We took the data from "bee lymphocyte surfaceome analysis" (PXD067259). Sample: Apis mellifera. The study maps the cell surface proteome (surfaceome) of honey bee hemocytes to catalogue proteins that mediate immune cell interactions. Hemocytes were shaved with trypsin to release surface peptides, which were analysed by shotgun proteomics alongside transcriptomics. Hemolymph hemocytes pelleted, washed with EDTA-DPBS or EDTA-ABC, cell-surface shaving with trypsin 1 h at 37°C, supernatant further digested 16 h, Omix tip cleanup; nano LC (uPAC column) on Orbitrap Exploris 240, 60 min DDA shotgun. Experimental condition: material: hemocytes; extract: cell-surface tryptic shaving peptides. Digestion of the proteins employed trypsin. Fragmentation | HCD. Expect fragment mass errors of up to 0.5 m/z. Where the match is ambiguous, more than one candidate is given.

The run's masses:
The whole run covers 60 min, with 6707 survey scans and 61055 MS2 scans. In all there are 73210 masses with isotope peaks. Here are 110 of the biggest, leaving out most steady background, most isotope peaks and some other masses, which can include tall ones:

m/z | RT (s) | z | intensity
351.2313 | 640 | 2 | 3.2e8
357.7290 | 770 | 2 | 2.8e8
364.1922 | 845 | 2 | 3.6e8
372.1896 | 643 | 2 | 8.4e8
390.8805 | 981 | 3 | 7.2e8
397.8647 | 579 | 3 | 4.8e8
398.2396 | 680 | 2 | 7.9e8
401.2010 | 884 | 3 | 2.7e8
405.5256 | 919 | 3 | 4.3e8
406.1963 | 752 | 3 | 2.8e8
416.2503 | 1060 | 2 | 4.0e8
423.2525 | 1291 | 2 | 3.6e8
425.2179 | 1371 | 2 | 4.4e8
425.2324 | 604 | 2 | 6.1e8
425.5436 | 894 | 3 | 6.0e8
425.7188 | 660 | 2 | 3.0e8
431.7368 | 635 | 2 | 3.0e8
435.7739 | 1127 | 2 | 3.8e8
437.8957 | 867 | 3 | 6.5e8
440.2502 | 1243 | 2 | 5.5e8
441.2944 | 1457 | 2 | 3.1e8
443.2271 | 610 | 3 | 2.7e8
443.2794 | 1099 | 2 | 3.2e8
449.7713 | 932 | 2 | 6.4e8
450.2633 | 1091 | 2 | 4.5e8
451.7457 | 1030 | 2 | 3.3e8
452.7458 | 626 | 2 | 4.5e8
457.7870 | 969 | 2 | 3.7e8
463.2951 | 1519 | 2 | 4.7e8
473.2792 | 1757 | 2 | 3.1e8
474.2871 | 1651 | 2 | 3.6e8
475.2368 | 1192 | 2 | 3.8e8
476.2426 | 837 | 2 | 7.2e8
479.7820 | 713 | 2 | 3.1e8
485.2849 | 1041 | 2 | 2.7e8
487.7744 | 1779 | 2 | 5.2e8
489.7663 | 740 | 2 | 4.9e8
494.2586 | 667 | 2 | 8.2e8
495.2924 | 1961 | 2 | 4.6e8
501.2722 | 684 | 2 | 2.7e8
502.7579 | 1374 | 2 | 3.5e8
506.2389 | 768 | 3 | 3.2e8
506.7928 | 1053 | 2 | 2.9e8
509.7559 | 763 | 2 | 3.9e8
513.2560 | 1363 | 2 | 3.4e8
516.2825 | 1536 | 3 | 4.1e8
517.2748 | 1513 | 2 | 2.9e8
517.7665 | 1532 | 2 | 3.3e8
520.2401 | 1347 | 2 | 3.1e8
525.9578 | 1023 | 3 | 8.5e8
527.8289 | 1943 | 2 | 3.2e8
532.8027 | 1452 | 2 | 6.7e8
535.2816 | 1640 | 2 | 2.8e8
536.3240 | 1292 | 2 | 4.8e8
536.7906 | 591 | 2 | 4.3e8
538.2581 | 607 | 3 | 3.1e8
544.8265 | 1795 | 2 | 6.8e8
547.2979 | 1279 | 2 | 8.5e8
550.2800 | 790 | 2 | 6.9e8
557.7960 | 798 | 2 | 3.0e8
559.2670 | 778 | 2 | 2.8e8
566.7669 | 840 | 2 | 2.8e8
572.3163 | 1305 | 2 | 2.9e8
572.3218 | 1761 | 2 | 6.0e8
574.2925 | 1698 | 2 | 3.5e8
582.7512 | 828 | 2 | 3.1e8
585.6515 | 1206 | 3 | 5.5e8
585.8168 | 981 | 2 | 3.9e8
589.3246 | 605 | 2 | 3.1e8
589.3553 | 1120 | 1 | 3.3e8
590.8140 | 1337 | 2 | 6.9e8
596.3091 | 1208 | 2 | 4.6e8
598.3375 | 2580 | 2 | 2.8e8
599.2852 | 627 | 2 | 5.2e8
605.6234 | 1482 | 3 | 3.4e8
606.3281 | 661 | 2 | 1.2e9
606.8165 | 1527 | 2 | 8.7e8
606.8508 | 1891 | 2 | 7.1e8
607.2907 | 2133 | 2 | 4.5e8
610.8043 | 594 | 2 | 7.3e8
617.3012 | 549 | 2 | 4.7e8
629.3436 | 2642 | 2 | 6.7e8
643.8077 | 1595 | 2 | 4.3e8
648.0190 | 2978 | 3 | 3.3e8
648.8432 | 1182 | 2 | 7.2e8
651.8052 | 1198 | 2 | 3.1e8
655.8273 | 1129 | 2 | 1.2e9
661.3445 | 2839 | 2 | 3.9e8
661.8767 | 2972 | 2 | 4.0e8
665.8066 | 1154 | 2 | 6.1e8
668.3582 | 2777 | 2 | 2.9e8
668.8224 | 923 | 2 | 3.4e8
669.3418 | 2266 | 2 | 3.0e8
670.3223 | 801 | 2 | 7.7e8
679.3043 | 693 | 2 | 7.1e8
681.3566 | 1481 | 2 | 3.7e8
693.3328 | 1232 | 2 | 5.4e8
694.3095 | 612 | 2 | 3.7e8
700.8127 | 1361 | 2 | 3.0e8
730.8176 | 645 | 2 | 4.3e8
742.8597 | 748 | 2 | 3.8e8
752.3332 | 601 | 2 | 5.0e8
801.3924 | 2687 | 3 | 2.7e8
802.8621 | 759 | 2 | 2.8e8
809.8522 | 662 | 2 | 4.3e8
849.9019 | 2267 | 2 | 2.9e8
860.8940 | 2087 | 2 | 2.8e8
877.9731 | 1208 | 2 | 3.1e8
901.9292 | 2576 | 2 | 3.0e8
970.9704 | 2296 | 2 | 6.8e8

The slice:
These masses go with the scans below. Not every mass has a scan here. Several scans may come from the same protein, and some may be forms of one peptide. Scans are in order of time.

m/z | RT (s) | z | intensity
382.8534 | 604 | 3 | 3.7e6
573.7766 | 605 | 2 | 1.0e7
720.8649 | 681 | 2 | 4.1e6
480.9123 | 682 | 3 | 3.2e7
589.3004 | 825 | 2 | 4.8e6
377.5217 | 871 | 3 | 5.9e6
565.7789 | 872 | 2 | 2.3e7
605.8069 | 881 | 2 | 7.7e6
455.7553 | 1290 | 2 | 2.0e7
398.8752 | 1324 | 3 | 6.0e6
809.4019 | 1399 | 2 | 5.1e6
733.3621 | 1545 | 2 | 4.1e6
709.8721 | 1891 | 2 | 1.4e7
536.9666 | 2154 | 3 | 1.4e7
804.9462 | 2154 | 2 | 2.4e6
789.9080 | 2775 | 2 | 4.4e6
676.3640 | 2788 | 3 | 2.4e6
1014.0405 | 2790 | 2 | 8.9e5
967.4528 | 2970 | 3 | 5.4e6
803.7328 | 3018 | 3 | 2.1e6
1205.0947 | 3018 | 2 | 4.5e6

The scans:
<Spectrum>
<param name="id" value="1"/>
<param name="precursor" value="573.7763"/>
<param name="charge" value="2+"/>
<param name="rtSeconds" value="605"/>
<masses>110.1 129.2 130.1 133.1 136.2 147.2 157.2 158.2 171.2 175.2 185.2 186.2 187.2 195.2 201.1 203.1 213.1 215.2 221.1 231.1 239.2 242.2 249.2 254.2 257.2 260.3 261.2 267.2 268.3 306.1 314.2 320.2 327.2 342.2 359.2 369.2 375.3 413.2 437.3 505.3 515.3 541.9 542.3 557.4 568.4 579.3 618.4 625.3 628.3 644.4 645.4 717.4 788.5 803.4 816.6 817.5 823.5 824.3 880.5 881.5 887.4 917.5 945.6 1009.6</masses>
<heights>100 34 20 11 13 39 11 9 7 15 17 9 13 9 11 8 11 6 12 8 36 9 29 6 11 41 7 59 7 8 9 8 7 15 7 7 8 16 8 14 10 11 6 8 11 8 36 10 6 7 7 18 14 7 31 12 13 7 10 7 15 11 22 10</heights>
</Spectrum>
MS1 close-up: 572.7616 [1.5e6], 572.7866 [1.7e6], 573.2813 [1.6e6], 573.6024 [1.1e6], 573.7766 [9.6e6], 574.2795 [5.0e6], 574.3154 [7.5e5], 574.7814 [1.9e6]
Best candidate: HESTLGM[Oxidation]DLK (prob. 99%)
From: 60S ribosomal protein L29 (724631, A0A7M7GND3)
Marked peaks:
| m/z | ion |
|---|---|
| 147.2 | y1 |
| 260.3 | y2 |
| 375.3 | y3 |
| 579.3 | y5 |
| 880.5 | y8 |
| 1009.6 | y9 |
| 267.2 | b2 |
| 568.4 | b5 |
| 625.3 | b6 |
| 887.4 | b8 |
| 129.2 | y1-H2O |
| 242.2 | y2-H2O |
| 249.2 | b2-H2O |
| 437.3 | b4-H2O |
| 239.2 | a2 |
| 505.3 | y4-NH3 or y9(2+) |
| 881.5 | y8 isotope |

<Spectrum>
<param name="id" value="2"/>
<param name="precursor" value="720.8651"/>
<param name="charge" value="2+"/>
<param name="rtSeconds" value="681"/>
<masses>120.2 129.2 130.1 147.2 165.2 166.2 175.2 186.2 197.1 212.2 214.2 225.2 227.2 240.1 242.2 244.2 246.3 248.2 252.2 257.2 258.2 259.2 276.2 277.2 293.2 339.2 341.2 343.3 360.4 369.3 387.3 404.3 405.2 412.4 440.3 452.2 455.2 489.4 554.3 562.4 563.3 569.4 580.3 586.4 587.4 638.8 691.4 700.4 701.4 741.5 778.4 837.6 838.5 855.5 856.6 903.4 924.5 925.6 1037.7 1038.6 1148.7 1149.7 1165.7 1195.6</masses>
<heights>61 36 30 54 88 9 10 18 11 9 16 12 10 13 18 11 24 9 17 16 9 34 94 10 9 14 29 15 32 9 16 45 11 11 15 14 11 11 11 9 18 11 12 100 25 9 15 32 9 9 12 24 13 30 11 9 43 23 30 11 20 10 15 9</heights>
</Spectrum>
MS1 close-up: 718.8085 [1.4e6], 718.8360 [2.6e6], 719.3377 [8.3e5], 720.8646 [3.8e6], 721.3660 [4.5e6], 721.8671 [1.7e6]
Best candidate: FQQLSHNPENVK (prob. 99%)
From: Uncharacterized protein LOC726118 (726118, A0A7M7FYW9)
Marked peaks:
| m/z | ion |
|---|---|
| 147.2 | y1 |
| 246.3 | y2 |
| 360.4 | y3 |
| 489.4 | y4 |
| 586.4 | y5 |
| 700.4 | y6 |
| 837.6 | y7 |
| 924.5 | y8 |
| 1037.7 | y9 |
| 1165.7 | y10 |
| 276.2 | b2 |
| 404.3 | b3 |
| 741.5 | b6 |
| 855.5 | b7 |
| 1195.6 | b10 |
| 129.2 | y1-H2O |
| 343.3 | y3-NH3 |
| 569.4 | y5-NH3 |
| 1148.7 | y10-NH3 |
| 259.2 | b2-NH3 |
| 387.3 | b3-NH3 |
| 248.2 | a2 |
| 405.2 | b3 isotope |
| 701.4 | y6 isotope |
| 856.6 | b7 isotope |
| 925.6 | y8 isotope |
| 1038.6 | y9 isotope |
| 1149.7 | y10-NH3 isotope |

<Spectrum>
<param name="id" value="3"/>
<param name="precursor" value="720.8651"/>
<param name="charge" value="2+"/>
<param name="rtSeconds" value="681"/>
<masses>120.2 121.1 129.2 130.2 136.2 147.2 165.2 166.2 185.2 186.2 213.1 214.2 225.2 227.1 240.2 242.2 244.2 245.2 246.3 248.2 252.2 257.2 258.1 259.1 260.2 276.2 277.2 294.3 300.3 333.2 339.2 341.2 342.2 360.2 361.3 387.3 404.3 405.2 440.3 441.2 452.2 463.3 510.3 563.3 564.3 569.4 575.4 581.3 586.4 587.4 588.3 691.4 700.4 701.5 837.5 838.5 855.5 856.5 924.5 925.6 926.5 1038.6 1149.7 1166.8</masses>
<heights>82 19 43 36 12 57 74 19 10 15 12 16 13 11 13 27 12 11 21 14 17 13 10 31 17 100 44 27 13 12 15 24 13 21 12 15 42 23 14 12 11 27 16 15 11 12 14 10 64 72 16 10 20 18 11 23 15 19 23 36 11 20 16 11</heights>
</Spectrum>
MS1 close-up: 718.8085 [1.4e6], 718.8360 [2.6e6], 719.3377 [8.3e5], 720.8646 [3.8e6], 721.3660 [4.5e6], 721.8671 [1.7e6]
Same precursor as scan 2 and at about the same time. The peaks in common include scan 2's b7, y1, y2, y3, y5, y6, y7 and y8.
Best candidate: FQQLSHNPENVK (prob. 99%)
From: Uncharacterized protein LOC726118 (726118, A0A7M7FYW9)
Marked peaks:
| m/z | ion |
|---|---|
| 147.2 | y1 |
| 246.3 | y2 |
| 360.2 | y3 |
| 586.4 | y5 |
| 700.4 | y6 |
| 837.5 | y7 |
| 924.5 | y8 |
| 276.2 | b2 |
| 404.3 | b3 |
| 855.5 | b7 |
| 129.2 | y1-H2O |
| 569.4 | y5-NH3 |
| 259.1 | b2-NH3 |
| 387.3 | b3-NH3 |
| 587.4 | b5-NH3 |
| 838.5 | b7-NH3 |
| 248.2 | a2 |
| 588.3 | b5-NH3 isotope |

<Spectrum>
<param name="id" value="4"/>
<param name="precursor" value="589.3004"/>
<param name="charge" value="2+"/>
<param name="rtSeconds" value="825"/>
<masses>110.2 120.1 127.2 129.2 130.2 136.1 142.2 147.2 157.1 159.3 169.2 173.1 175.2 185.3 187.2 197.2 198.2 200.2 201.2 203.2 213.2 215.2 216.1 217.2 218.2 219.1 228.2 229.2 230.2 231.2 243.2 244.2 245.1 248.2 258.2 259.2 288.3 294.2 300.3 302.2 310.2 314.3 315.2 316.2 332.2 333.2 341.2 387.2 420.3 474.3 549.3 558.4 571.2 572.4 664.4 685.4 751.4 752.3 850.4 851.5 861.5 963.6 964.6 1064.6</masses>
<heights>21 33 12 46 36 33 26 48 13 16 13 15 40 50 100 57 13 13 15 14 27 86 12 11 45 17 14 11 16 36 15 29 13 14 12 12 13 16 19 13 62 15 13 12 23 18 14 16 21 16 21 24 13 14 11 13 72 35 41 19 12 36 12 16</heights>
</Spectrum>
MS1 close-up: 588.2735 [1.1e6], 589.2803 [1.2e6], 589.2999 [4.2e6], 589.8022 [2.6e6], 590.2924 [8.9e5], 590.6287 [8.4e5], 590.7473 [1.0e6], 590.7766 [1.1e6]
Best candidate: ITLVSDESDAK (prob. 99%)
From: RNA helicase (LOC552515, A0A7M7RBS2)
Marked peaks:
| m/z | ion |
|---|---|
| 147.2 | y1 |
| 218.2 | y2 |
| 420.3 | y4 |
| 549.3 | y5 |
| 664.4 | y6 |
| 751.4 | y7 |
| 850.4 | y8 |
| 963.6 | y9 |
| 1064.6 | y10 |
| 215.2 | b2 |
| 129.2 | y1-H2O |
| 200.2 | y2-H2O |
| 201.2 | y2-NH3 |
| 197.2 | b2-H2O |
| 310.2 | b3-H2O |
| 187.2 | a2 |
| 300.3 | a3 |
| 752.3 | y7 isotope |
| 851.5 | y8 isotope |
| 964.6 | y9 isotope |

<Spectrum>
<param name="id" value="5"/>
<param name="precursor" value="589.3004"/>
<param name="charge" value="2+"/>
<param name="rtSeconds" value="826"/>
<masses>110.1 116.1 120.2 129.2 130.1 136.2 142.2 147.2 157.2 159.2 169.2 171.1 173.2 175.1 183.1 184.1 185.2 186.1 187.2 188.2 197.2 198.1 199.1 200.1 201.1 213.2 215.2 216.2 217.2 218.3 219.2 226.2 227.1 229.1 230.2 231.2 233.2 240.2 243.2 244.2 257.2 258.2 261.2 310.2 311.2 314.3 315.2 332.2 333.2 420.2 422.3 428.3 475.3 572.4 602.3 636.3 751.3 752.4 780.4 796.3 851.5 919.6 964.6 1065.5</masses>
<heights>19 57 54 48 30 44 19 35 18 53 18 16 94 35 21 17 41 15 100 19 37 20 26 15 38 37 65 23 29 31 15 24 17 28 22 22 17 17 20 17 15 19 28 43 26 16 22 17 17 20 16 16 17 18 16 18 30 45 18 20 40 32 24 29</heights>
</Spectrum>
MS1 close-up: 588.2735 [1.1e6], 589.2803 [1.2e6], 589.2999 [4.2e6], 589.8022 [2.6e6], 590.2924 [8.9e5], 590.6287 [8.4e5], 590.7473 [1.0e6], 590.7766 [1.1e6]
Same precursor as scan 4 and at about the same time. Shared peaks include scan 4's b2, y1, y2, y4 and y7.
Best candidate: ITLVSDESDAK (prob. 99%)
From: RNA helicase (LOC552515, A0A7M7RBS2)
Marked peaks:
| m/z | ion |
|---|---|
| 147.2 | y1 |
| 218.3 | y2 |
| 420.2 | y4 |
| 751.3 | y7 |
| 215.2 | b2 |
| 129.2 | y1-H2O |
| 315.2 | y3-H2O |
| 197.2 | b2-H2O |
| 310.2 | b3-H2O |
| 187.2 | a2 |

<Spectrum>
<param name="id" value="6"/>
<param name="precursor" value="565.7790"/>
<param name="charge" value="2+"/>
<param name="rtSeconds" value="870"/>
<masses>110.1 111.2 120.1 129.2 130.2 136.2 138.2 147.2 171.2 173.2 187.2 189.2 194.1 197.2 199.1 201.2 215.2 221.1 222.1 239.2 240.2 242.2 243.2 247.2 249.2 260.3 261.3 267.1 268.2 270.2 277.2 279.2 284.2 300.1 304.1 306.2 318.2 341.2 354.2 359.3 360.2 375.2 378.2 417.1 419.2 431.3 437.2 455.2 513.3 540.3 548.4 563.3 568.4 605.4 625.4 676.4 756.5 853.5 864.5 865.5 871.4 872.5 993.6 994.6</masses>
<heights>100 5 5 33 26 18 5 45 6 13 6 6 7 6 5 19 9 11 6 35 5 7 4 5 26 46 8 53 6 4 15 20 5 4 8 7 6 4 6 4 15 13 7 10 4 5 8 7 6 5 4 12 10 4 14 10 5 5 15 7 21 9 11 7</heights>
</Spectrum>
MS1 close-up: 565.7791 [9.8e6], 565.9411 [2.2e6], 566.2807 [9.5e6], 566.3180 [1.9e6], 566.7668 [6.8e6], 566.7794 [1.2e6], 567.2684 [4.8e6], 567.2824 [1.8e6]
Compared with scan 1, this peptide measures about 15.99 Da lighter. The peaks in common include that scan's b2, b5, b6, y1, y2 and y3. Moved by the same mass: that scan's b8 to 871.4, y5 to 563.3, y8 to 864.5, y9 to 993.6.
Best candidate: HESTLGMDLK (prob. 99%)
From: 60S ribosomal protein L29 (724631, A0A7M7GND3)
Marked peaks:
| m/z | ion |
|---|---|
| 147.2 | y1 |
| 260.3 | y2 |
| 375.2 | y3 |
| 563.3 | y5 |
| 676.4 | y6 |
| 864.5 | y8 |
| 993.6 | y9 |
| 267.1 | b2 |
| 354.2 | b3 |
| 455.2 | b4 |
| 568.4 | b5 |
| 625.4 | b6 |
| 756.5 | b7 |
| 871.4 | b8 |
| 129.2 | y1-H2O |
| 242.2 | y2-H2O |
| 249.2 | b2-H2O |
| 437.2 | b4-H2O |
| 853.5 | b8-H2O |
| 239.2 | a2 |
| 540.3 | a5 |
| 865.5 | y8 isotope |
| 872.5 | b8 isotope |
| 994.6 | y9 isotope |

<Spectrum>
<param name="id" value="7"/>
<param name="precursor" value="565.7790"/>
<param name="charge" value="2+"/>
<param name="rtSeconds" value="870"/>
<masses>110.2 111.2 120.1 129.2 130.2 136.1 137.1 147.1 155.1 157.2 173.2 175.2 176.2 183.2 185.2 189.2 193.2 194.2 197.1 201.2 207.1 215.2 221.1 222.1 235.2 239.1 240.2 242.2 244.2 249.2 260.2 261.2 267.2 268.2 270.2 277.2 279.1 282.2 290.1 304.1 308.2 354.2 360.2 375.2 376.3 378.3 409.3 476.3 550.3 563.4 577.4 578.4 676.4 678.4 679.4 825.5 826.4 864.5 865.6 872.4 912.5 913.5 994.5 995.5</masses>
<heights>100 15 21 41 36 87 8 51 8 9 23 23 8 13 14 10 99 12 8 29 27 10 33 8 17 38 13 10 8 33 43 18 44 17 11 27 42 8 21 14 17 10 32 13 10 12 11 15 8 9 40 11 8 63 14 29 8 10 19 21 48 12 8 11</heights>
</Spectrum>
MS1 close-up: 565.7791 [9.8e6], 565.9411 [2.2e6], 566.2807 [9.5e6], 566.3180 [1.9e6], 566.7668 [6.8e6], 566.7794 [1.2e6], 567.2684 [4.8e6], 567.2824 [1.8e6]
The same precursor as scan 6 and at about the same time. Shared peaks include that scan's b2, b3, y1, y2, y3, y5, y6 and y8.
Best candidate: HESTLGMDLK (prob. 99%)
From: 60S ribosomal protein L29 (724631, A0A7M7GND3)
Marked peaks:
| m/z | ion |
|---|---|
| 147.1 | y1 |
| 260.2 | y2 |
| 375.2 | y3 |
| 563.4 | y5 |
| 282.2 | y5(2+) |
| 676.4 | y6 |
| 864.5 | y8 |
| 267.2 | b2 |
| 354.2 | b3 |
| 129.2 | y1-H2O |
| 242.2 | y2-H2O |
| 249.2 | b2-H2O |
| 550.3 | b5-H2O |
| 239.1 | a2 |

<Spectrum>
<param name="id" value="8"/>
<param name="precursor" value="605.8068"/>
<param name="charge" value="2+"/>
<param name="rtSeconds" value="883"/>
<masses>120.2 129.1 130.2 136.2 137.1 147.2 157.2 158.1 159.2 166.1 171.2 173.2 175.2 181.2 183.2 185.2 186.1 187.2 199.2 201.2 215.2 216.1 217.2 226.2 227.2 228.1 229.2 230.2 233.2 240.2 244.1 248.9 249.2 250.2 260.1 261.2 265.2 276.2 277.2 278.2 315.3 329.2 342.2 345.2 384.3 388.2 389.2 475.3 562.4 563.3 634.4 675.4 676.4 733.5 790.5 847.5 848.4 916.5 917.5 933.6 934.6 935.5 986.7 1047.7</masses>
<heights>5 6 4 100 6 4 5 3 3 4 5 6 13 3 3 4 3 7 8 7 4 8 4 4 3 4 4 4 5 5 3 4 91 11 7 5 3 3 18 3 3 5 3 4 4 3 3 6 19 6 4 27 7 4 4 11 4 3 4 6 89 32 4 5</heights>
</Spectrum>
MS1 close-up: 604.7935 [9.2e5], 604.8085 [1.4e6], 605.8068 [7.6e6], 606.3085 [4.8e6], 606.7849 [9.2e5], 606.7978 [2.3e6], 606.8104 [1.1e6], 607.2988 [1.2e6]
Best candidate: YISGDISSNVR (prob. 99%)
From: Large ribosomal subunit protein mL46 (LOC413989, A0A7M7RA01)
Marked peaks:
| m/z | ion |
|---|---|
| 175.2 | y1 |
| 388.2 | y3 |
| 475.3 | y4 |
| 562.4 | y5 |
| 675.4 | y6 |
| 790.5 | y7 |
| 847.5 | y8 |
| 934.6 | y9 |
| 1047.7 | y10 |
| 277.2 | b2 |
| 157.2 | y1-H2O |
| 916.5 | y9-H2O |
| 917.5 | y9-NH3 |
| 249.2 | a2 |
| 563.3 | y5 isotope |
| 676.4 | y6 isotope |
| 848.4 | y8 isotope |
| 935.5 | y9 isotope |

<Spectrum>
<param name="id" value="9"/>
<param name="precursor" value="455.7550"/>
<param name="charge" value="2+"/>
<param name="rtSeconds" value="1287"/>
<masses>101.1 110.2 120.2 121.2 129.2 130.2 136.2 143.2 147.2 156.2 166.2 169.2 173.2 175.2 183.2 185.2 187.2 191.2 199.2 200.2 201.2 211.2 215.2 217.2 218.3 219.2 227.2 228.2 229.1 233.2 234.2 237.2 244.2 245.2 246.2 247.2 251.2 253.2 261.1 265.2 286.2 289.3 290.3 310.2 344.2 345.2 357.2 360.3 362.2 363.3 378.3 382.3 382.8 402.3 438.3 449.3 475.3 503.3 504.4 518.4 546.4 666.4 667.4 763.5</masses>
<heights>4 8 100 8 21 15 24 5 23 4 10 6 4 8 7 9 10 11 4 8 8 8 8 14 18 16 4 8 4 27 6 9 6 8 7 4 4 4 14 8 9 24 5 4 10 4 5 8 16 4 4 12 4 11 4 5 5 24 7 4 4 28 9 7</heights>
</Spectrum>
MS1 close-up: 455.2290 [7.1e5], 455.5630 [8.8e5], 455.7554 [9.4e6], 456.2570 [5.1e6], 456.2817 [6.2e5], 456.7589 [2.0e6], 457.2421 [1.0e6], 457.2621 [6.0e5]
Best candidate: FPYTIAAK (prob. 99%)
From: Uncharacterized protein LOC726118 (726118, A0A7M7FYW9)
Marked peaks:
| m/z | ion |
|---|---|
| 147.2 | y1 |
| 218.3 | y2 |
| 289.3 | y3 |
| 402.3 | y4 |
| 503.3 | y5 |
| 666.4 | y6 |
| 763.5 | y7 |
| 382.3 | y7(2+) |
| 245.2 | b2 |
| 129.2 | y1-H2O |
| 200.2 | y2-H2O |
| 227.2 | b2-H2O |
| 217.2 | a2 |
| 136.2 | immonium Y |
| 504.4 | y5 isotope |
| 667.4 | y6 isotope |

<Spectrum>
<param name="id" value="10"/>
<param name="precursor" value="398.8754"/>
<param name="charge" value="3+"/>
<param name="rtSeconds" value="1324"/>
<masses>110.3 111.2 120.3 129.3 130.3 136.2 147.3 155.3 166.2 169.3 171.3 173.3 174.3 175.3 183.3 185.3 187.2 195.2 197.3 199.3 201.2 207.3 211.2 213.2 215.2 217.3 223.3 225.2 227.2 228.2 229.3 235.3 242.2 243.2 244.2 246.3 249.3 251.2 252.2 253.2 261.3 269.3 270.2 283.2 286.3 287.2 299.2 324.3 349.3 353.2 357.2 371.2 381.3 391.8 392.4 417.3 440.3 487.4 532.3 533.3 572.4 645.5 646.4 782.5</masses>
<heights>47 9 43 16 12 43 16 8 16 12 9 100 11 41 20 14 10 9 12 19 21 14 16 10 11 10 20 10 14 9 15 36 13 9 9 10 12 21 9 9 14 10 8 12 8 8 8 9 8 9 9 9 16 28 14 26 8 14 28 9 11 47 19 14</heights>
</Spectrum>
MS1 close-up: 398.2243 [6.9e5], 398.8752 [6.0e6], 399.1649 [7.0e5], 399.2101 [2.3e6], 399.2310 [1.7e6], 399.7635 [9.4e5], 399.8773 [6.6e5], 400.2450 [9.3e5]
Best candidate: SLDPHLDIER (prob. 99%)
From: Probable chitinase 2 (LOC551344, A0A7M7MTN1)
Marked peaks:
| m/z | ion |
|---|---|
| 175.3 | y1 |
| 417.3 | y3 |
| 532.3 | y4 |
| 645.5 | y5 |
| 782.5 | y6 |
| 391.8 | y6(2+) |
| 440.3 | y7(2+) |
| 201.2 | b2 |
| 286.3 | y2-H2O |
| 287.2 | y2-NH3 |
| 299.2 | b3-NH3 |
| 173.3 | a2 |
| 110.3 | immonium H |
| 533.3 | y4 isotope |
| 646.4 | y5 isotope |

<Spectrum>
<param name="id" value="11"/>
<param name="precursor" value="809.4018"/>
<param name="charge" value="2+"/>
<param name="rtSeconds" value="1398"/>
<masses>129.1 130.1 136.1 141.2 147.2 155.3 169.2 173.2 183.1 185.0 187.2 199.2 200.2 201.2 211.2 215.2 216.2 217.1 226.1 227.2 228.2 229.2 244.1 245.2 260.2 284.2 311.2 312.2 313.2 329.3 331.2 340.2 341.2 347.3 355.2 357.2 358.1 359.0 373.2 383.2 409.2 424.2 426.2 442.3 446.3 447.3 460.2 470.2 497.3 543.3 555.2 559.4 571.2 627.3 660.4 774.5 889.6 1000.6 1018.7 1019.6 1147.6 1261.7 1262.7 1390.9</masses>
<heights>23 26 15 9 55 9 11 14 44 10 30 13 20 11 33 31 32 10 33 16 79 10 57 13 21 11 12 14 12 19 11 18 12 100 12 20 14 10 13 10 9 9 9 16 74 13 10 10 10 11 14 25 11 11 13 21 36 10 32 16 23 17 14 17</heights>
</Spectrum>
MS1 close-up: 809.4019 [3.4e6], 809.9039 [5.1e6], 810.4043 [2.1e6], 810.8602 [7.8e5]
Best candidate: INENEEDNTIVSLK (prob. 99%)
From: Large ribosomal subunit protein mL46 (LOC413989, A0A7M7RA01)
Marked peaks:
| m/z | ion |
|---|---|
| 147.2 | y1 |
| 260.2 | y2 |
| 347.3 | y3 |
| 446.3 | y4 |
| 559.4 | y5 |
| 660.4 | y6 |
| 774.5 | y7 |
| 889.6 | y8 |
| 1018.7 | y9 |
| 1147.6 | y10 |
| 1261.7 | y11 |
| 228.2 | b2 |
| 357.2 | b3 |
| 129.1 | y1-H2O |
| 130.1 | y1-NH3 |
| 1000.6 | y9-H2O |
| 211.2 | b2-NH3 |
| 340.2 | b3-NH3 |
| 200.2 | a2 |
| 329.3 | a3 or y3-H2O |
| 447.3 | y4 isotope |
| 1019.6 | y9 isotope |
| 1262.7 | y11 isotope |

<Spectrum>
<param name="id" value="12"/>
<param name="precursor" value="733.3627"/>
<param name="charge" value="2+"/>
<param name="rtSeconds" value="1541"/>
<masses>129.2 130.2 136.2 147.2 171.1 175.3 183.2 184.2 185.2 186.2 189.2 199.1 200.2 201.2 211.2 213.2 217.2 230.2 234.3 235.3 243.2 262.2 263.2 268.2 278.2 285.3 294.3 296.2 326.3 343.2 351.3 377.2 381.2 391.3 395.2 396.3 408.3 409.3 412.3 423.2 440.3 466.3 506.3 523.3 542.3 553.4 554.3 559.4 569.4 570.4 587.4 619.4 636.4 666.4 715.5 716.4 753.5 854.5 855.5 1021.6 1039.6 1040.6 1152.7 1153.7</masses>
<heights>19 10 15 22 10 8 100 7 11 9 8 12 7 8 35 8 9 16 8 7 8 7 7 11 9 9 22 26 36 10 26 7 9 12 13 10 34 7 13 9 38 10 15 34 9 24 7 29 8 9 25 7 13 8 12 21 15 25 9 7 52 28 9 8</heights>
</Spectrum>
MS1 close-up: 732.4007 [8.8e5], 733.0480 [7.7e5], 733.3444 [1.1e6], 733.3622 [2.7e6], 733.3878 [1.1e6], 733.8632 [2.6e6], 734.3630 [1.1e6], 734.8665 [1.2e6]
Best candidate: ESPIGQTSISDGFK (prob. 99%)
From: Probable chitinase 2 (LOC551344, A0A7M7MTN1)
Marked peaks:
| m/z | ion |
|---|---|
| 147.2 | y1 |
| 294.3 | y2 |
| 351.3 | y3 |
| 553.4 | y5 |
| 666.4 | y6 |
| 753.5 | y7 |
| 377.2 | y7(2+) |
| 854.5 | y8 |
| 1039.6 | y10 |
| 1152.7 | y11 |
| 217.2 | b2 |
| 129.2 | y1-H2O |
| 1021.6 | y10-H2O |
| 199.1 | b2-H2O |
| 296.2 | b3-H2O |
| 189.2 | a2 |
| 466.3 | y4 or b5-H2O |
| 554.3 | y5 isotope |
| 855.5 | y8 isotope |
| 1040.6 | y10 isotope |
| 1153.7 | y11 isotope |

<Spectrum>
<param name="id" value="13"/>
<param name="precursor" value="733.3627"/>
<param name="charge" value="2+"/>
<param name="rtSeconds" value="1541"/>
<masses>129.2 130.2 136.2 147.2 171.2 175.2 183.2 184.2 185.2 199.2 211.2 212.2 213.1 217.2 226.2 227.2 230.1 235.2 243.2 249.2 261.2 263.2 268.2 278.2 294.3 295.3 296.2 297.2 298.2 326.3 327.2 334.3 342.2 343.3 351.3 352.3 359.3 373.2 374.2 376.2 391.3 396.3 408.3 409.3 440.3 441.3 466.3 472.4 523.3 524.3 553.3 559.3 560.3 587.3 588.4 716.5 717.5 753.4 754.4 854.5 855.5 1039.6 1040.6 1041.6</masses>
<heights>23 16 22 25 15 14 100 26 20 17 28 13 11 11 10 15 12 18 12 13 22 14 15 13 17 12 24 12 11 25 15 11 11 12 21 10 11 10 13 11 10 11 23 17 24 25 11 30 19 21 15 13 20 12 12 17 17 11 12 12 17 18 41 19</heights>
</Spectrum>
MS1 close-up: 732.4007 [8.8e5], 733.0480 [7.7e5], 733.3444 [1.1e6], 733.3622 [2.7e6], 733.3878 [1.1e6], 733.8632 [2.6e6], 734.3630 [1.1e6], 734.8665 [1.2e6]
The same precursor as scan 12 and at about the same time. Shared peaks include scan 12's b2, y1, y2, y3, y5, y7, y8 and y10.
Best candidate: ESPIGQTSISDGFK (prob. 90%)
From: Probable chitinase 2 (LOC551344, A0A7M7MTN1)
Marked peaks:
| m/z | ion |
|---|---|
| 147.2 | y1 |
| 294.3 | y2 |
| 351.3 | y3 |
| 553.3 | y5 |
| 753.4 | y7 |
| 854.5 | y8 |
| 1039.6 | y10 |
| 217.2 | b2 |
| 129.2 | y1-H2O |
| 334.3 | y3-NH3 |
| 199.2 | b2-H2O |
| 296.2 | b3-H2O |
| 466.3 | y4 or b5-H2O |

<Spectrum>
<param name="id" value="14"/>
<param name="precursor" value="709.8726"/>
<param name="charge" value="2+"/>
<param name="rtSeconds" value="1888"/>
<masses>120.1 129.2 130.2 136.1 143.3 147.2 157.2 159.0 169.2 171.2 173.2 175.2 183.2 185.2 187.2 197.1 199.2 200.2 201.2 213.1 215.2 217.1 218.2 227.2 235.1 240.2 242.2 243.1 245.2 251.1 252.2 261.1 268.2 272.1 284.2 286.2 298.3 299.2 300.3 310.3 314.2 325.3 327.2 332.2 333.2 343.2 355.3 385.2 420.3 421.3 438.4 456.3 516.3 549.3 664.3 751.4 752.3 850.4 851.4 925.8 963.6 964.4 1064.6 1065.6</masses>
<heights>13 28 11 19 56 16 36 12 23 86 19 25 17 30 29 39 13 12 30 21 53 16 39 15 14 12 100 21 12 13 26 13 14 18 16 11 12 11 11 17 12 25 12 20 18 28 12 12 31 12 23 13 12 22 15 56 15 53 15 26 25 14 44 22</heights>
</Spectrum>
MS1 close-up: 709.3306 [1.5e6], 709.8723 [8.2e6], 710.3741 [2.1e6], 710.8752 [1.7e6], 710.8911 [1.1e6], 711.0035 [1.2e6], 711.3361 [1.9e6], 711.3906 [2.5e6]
Compared with scan 4, the neutral mass is about 241.14 Da heavier. Recurring here: scan 4's y2, y4, y5, y6, y7, y8, y9 and y10. Shifted by that mass: scan 4's b2 to 456.3 (b5 here).
Best candidate: GLAITLVSDESDAK (prob. 99%)
From: RNA helicase (LOC552515, A0A7M7RBS2)
Marked peaks:
| m/z | ion |
|---|---|
| 147.2 | y1 |
| 218.2 | y2 |
| 333.2 | y3 |
| 420.3 | y4 |
| 549.3 | y5 |
| 664.3 | y6 |
| 751.4 | y7 |
| 850.4 | y8 |
| 963.6 | y9 |
| 1064.6 | y10 |
| 171.2 | b2 |
| 242.2 | b3 |
| 355.3 | b4 |
| 456.3 | b5 |
| 129.2 | y1-H2O |
| 201.2 | y2-NH3 |
| 438.4 | b5-H2O |
| 143.3 | a2 |
| 327.2 | a4 |
| 421.3 | y4 isotope |
| 752.3 | y7 isotope |
| 851.4 | y8 isotope |
| 964.4 | y9 isotope |
| 1065.6 | y10 isotope |

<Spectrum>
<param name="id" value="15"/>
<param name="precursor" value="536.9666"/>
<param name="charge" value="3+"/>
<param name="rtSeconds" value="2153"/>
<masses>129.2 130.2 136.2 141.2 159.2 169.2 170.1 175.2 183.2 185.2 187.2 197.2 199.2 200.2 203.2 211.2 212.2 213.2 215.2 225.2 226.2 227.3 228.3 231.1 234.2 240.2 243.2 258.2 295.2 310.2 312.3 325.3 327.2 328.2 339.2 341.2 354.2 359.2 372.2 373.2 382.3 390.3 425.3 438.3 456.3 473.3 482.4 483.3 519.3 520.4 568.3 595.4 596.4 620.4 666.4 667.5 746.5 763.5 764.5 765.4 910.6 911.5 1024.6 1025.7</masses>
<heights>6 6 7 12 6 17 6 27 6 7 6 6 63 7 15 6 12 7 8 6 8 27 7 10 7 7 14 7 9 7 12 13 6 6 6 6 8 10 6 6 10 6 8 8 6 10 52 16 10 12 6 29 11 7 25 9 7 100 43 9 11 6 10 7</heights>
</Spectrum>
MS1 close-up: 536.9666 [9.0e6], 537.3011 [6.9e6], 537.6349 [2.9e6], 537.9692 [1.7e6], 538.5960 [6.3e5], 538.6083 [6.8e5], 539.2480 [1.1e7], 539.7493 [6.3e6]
Best candidate: LLTEQNFPAIGIHR (prob. 99%)
From: RNA helicase (LOC552515, A0A7M7RBS2)
Marked peaks:
| m/z | ion |
|---|---|
| 175.2 | y1 |
| 312.3 | y2 |
| 425.3 | y3 |
| 482.4 | y4 |
| 595.4 | y5 |
| 666.4 | y6 |
| 763.5 | y7 |
| 382.3 | y7(2+) |
| 910.6 | y8 |
| 1024.6 | y9 |
| 227.3 | b2 |
| 295.2 | y2-NH3 |
| 746.5 | y7-NH3 |
| 310.2 | b3-H2O |
| 199.2 | a2 |
| 483.3 | y4 isotope |
| 596.4 | y5 isotope |
| 667.5 | y6 isotope |
| 764.5 | y7 isotope |
| 911.5 | y8 isotope |
| 1025.7 | y9 isotope |

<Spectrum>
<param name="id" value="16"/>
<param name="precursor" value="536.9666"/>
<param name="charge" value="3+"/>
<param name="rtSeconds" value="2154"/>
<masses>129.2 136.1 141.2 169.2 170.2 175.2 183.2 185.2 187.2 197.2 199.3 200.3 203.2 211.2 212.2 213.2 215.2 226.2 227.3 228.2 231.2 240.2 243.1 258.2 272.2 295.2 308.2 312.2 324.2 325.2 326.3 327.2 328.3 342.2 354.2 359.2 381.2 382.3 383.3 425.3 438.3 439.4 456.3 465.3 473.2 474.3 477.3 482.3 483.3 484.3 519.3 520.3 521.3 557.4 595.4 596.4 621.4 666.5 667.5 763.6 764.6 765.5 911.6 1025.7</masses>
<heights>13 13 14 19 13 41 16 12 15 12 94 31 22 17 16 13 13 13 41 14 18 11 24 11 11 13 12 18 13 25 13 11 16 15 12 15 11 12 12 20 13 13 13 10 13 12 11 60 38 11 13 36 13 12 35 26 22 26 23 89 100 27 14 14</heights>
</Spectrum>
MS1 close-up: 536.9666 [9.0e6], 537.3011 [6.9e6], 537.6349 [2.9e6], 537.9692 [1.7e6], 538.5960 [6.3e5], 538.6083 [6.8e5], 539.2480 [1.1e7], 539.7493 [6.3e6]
The same precursor as scan 15 and at about the same time. The peaks in common include that scan's y1, y2, y3, y4, y5, y6, y7 and y7(2+).
Best candidate: LLTEQNFPAIGIHR (prob. 99%)
From: RNA helicase (LOC552515, A0A7M7RBS2)
Marked peaks:
| m/z | ion |
|---|---|
| 175.2 | y1 |
| 312.2 | y2 |
| 425.3 | y3 |
| 482.3 | y4 |
| 595.4 | y5 |
| 666.5 | y6 |
| 763.6 | y7 |
| 382.3 | y7(2+) |
| 227.3 | b2 |
| 328.3 | b3 |
| 295.2 | y2-NH3 |
| 465.3 | y4-NH3 |
| 199.3 | a2 |
| 557.4 | a5 |

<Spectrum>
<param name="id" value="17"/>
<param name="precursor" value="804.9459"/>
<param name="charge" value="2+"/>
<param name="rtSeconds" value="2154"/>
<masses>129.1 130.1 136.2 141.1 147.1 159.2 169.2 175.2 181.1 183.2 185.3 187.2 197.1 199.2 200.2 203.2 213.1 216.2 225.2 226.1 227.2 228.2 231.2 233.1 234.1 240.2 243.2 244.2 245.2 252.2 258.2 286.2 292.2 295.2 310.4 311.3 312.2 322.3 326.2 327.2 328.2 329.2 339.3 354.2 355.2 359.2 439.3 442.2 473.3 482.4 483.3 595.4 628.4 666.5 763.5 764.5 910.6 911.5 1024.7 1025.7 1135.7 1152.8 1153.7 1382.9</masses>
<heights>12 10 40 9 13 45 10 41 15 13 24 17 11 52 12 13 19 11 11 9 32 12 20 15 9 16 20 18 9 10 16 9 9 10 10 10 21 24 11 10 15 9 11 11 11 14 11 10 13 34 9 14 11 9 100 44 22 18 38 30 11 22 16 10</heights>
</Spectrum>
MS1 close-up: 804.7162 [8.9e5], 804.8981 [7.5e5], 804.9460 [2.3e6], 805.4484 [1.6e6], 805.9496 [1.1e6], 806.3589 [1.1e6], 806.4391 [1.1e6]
Same neutral mass as scan 15, at another charge and at about the same time. The peaks in common include scan 15's y1, y2, y4, y5, y6, y7, y8 and y9.
Best candidate: LLTEQNFPAIGIHR (prob. 99%)
From: RNA helicase (LOC552515, A0A7M7RBS2)
Marked peaks:
| m/z | ion |
|---|---|
| 175.2 | y1 |
| 312.2 | y2 |
| 482.4 | y4 |
| 595.4 | y5 |
| 666.5 | y6 |
| 763.5 | y7 |
| 910.6 | y8 |
| 1024.7 | y9 |
| 1152.8 | y10 |
| 1382.9 | y12 |
| 227.2 | b2 |
| 328.2 | b3 |
| 295.2 | y2-NH3 |
| 310.4 | b3-H2O |
| 439.3 | b4-H2O |
| 199.2 | a2 |
| 483.3 | y4 isotope |
| 764.5 | y7 isotope |
| 1025.7 | y9 isotope |
| 1153.7 | y10 isotope |

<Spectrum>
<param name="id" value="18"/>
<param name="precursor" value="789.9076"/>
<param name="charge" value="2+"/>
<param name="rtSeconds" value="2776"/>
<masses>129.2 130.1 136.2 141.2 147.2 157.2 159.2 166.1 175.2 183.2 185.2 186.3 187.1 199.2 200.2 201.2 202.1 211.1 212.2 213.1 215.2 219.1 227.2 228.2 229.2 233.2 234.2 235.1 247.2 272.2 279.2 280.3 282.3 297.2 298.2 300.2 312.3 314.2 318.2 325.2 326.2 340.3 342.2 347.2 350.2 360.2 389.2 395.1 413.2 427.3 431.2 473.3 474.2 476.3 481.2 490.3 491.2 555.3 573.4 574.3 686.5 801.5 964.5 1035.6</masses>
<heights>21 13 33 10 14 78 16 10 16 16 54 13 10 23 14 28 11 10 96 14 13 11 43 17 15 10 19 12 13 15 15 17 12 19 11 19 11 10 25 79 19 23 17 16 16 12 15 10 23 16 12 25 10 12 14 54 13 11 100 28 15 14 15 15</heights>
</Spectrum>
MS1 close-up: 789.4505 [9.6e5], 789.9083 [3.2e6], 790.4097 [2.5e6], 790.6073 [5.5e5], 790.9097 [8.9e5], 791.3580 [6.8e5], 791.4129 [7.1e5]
Best candidate: AIIDMAYDIPEISK (prob. 99%)
From: Probable chitinase 2 (LOC551344, A0A7M7MTN1)
Marked peaks:
| m/z | ion |
|---|---|
| 147.2 | y1 |
| 234.2 | y2 |
| 347.2 | y3 |
| 476.3 | y4 |
| 573.4 | y5 |
| 686.5 | y6 |
| 801.5 | y7 |
| 964.5 | y8 |
| 1035.6 | y9 |
| 185.2 | b2 |
| 413.2 | b4 |
| 129.2 | y1-H2O |
| 280.3 | b3-H2O |
| 395.1 | b4-H2O |
| 157.2 | a2 |
| 136.2 | immonium Y |
| 574.3 | y5 isotope |

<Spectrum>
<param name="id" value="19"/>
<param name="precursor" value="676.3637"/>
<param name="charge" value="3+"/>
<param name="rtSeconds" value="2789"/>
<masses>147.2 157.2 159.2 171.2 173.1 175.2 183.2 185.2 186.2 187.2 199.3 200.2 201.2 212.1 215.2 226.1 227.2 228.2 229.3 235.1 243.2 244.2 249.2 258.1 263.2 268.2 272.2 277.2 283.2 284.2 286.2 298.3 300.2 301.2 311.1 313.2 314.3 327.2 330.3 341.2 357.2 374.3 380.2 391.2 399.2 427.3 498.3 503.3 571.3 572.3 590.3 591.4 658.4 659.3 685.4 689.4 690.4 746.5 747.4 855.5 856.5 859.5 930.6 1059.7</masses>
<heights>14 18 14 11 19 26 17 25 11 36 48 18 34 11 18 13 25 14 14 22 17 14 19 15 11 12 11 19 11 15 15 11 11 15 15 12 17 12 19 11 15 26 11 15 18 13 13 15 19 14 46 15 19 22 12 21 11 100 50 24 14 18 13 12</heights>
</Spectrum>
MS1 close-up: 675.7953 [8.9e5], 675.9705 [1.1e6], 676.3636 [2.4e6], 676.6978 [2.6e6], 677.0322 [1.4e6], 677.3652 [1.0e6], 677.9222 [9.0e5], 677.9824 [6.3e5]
Best candidate: LIGTAEAQALEAIGVSEAQR (prob. 99%)
From: Flotillin-2 isoform X1 (726243, A0A7M7GX08)
Marked peaks:
| m/z | ion |
|---|---|
| 175.2 | y1 |
| 374.3 | y3 |
| 503.3 | y4 |
| 590.3 | y5 |
| 689.4 | y6 |
| 746.5 | y7 |
| 859.5 | y8 |
| 930.6 | y9 |
| 1059.7 | y10 |
| 227.2 | b2 |
| 284.2 | b3 |
| 855.5 | b9 |
| 286.2 | y2-NH3 |
| 199.3 | a2 |
| 591.4 | y5 isotope |
| 690.4 | y6 isotope |
| 747.4 | y7 isotope |
| 856.5 | b9 isotope |

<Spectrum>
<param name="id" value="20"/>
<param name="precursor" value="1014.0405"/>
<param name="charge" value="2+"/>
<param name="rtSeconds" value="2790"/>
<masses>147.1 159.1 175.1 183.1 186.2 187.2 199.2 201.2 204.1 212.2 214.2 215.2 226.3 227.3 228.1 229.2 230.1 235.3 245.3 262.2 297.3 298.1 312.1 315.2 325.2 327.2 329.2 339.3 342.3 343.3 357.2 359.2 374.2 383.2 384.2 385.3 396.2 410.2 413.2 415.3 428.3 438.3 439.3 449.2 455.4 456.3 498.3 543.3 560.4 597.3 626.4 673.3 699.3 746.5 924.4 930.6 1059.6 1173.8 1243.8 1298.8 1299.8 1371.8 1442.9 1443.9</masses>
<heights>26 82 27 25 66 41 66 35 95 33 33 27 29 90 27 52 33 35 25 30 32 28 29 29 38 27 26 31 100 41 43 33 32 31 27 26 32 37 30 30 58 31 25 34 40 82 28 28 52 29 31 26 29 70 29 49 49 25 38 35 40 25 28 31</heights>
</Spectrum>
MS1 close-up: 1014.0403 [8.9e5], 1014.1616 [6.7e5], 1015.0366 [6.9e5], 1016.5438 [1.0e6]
The same neutral mass as scan 19, at another charge and at about the same time. Recurring here: scan 19's b2, y1, y3, y7, y9 and y10.
Best candidate: LIGTAEAQALEAIGVSEAQR (prob. 99%)
From: Flotillin-2 isoform X1 (726243, A0A7M7GX08)
Marked peaks:
| m/z | ion |
|---|---|
| 175.1 | y1 |
| 374.2 | y3 |
| 746.5 | y7 |
| 930.6 | y9 |
| 1059.6 | y10 |
| 1243.8 | y12 |
| 1371.8 | y13 |
| 1442.9 | y14 |
| 227.3 | b2 |
| 456.3 | b5 |
| 438.3 | b5-H2O |
| 199.2 | a2 |
| 1443.9 | y14 isotope |

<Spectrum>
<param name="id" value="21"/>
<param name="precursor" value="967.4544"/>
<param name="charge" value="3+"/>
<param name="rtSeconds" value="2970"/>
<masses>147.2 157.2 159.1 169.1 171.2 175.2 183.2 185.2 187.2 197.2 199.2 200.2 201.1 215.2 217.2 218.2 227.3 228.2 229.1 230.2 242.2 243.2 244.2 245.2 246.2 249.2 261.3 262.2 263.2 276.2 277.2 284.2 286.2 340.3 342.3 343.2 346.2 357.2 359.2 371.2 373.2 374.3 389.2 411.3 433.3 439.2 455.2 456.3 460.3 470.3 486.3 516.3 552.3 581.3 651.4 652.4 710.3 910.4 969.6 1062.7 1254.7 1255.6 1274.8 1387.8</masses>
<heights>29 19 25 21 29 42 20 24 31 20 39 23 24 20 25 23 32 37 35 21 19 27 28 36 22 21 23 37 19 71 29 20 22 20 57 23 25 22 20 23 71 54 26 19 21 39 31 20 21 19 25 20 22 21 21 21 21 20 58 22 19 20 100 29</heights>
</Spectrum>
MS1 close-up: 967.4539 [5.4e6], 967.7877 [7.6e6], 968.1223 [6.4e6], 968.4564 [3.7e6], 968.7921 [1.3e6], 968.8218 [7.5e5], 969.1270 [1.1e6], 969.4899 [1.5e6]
Best candidate: unidentified

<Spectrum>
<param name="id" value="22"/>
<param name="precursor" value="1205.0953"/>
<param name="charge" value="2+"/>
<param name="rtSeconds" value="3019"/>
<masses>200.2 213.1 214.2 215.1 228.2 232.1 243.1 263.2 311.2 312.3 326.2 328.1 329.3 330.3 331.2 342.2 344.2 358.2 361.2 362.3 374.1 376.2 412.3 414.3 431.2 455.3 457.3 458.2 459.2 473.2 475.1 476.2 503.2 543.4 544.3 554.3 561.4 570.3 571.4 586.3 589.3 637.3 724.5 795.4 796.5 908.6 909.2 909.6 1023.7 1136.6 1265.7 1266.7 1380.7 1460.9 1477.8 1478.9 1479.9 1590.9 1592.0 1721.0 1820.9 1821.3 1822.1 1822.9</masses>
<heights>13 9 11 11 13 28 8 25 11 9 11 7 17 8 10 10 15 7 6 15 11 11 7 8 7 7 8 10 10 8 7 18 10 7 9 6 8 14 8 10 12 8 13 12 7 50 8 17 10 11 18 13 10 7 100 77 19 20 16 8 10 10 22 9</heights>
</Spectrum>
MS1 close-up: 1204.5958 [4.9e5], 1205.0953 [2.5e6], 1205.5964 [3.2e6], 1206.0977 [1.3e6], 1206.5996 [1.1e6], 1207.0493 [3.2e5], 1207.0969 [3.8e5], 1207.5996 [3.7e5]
Best candidate: FDVNITELPDEIDLASYIEGR (prob. 99%)
From: RNA helicase (LOC552515, A0A7M7RBS2)
Marked peaks:
| m/z | ion |
|---|---|
| 232.1 | y2 |
| 361.2 | y3 |
| 637.3 | y5 |
| 724.5 | y6 |
| 795.4 | y7 |
| 908.6 | y8 |
| 1023.7 | y9 |
| 1136.6 | y10 |
| 1265.7 | y11 |
| 1380.7 | y12 |
| 1477.8 | y13 |
| 1590.9 | y14 |
| 1820.9 | y16 |
| 263.2 | b2 |
| 362.3 | b3 |
| 476.2 | b4 |
| 589.3 | b5 |
| 214.2 | y2-H2O |
| 215.1 | y2-NH3 |
| 457.3 | y4-NH3 |
| 1460.9 | y13-NH3 |
| 458.2 | b4-H2O |
| 561.4 | a5 |
| 344.2 | b3-H2O or y3-NH3 |
| 796.5 | y7 isotope |
| 1266.7 | y11 isotope |
| 1478.9 | y13 isotope |
| 1592.0 | y14 isotope |

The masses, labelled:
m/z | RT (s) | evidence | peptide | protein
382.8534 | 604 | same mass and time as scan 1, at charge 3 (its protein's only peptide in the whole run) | HESTLGM[Oxidation]DLK | 60S ribosomal protein L29 (A0A7M7GND3) (rests on one peptide)
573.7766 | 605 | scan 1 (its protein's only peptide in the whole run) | HESTLGM[Oxidation]DLK | 60S ribosomal protein L29 (A0A7M7GND3) (rests on one peptide)
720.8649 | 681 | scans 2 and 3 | FQQLSHNPENVK | Uncharacterized protein LOC726118 (A0A7M7FYW9)
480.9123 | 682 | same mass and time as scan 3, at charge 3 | FQQLSHNPENVK | Uncharacterized protein LOC726118 (A0A7M7FYW9)
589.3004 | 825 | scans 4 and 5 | ITLVSDESDAK | RNA helicase (A0A7M7RBS2)
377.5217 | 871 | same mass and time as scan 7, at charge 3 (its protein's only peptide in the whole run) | HESTLGMDLK | 60S ribosomal protein L29 (A0A7M7GND3) (rests on one peptide)
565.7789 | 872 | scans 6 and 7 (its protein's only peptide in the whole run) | HESTLGMDLK | 60S ribosomal protein L29 (A0A7M7GND3) (rests on one peptide)
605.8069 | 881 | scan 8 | YISGDISSNVR | Large ribosomal subunit protein mL46 (A0A7M7RA01)
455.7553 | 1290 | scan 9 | FPYTIAAK | Uncharacterized protein LOC726118 (A0A7M7FYW9)
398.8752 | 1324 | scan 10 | SLDPHLDIER | Probable chitinase 2 (A0A7M7MTN1)
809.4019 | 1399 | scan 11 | INENEEDNTIVSLK | Large ribosomal subunit protein mL46 (A0A7M7RA01)
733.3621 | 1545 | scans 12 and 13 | ESPIGQTSISDGFK | Probable chitinase 2 (A0A7M7MTN1)
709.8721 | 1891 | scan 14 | GLAITLVSDESDAK | RNA helicase (A0A7M7RBS2)
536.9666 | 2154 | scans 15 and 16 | LLTEQNFPAIGIHR | RNA helicase (A0A7M7RBS2)
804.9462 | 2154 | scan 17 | LLTEQNFPAIGIHR | RNA helicase (A0A7M7RBS2)
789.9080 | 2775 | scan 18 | AIIDMAYDIPEISK | Probable chitinase 2 (A0A7M7MTN1)
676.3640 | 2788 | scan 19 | LIGTAEAQALEAIGVSEAQR | Flotillin-2 isoform X1 (A0A7M7GX08)
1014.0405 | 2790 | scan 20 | LIGTAEAQALEAIGVSEAQR | Flotillin-2 isoform X1 (A0A7M7GX08)
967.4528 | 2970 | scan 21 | not assigned | -
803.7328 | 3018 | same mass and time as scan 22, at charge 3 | FDVNITELPDEIDLASYIEGR | RNA helicase (A0A7M7RBS2)
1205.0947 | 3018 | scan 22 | FDVNITELPDEIDLASYIEGR | RNA helicase (A0A7M7RBS2)

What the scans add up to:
- Scans 2, 3 and 9: 2 peptides of Uncharacterized protein LOC726118 (726118, A0A7M7FYW9). These scans cover residues 8-15 and 51-62 of its 78 residues.
- Scans 4, 5, 14, 15, 16, 17 and 22: 4 peptides of RNA helicase (LOC552515, A0A7M7RBS2). These scans cover residues 303-316, 382-395 and 404-424 of its 424 residues.
- Scans 8 and 11: 2 peptides of Large ribosomal subunit protein mL46 (LOC413989, A0A7M7RA01). These scans cover residues 130-143 and 231-241 of its 269 residues.
- Scans 10, 12, 13 and 18: 3 peptides of Probable chitinase 2 (LOC551344, A0A7M7MTN1). These scans cover residues 80-89, 197-210 and 283-296 of its 451 residues.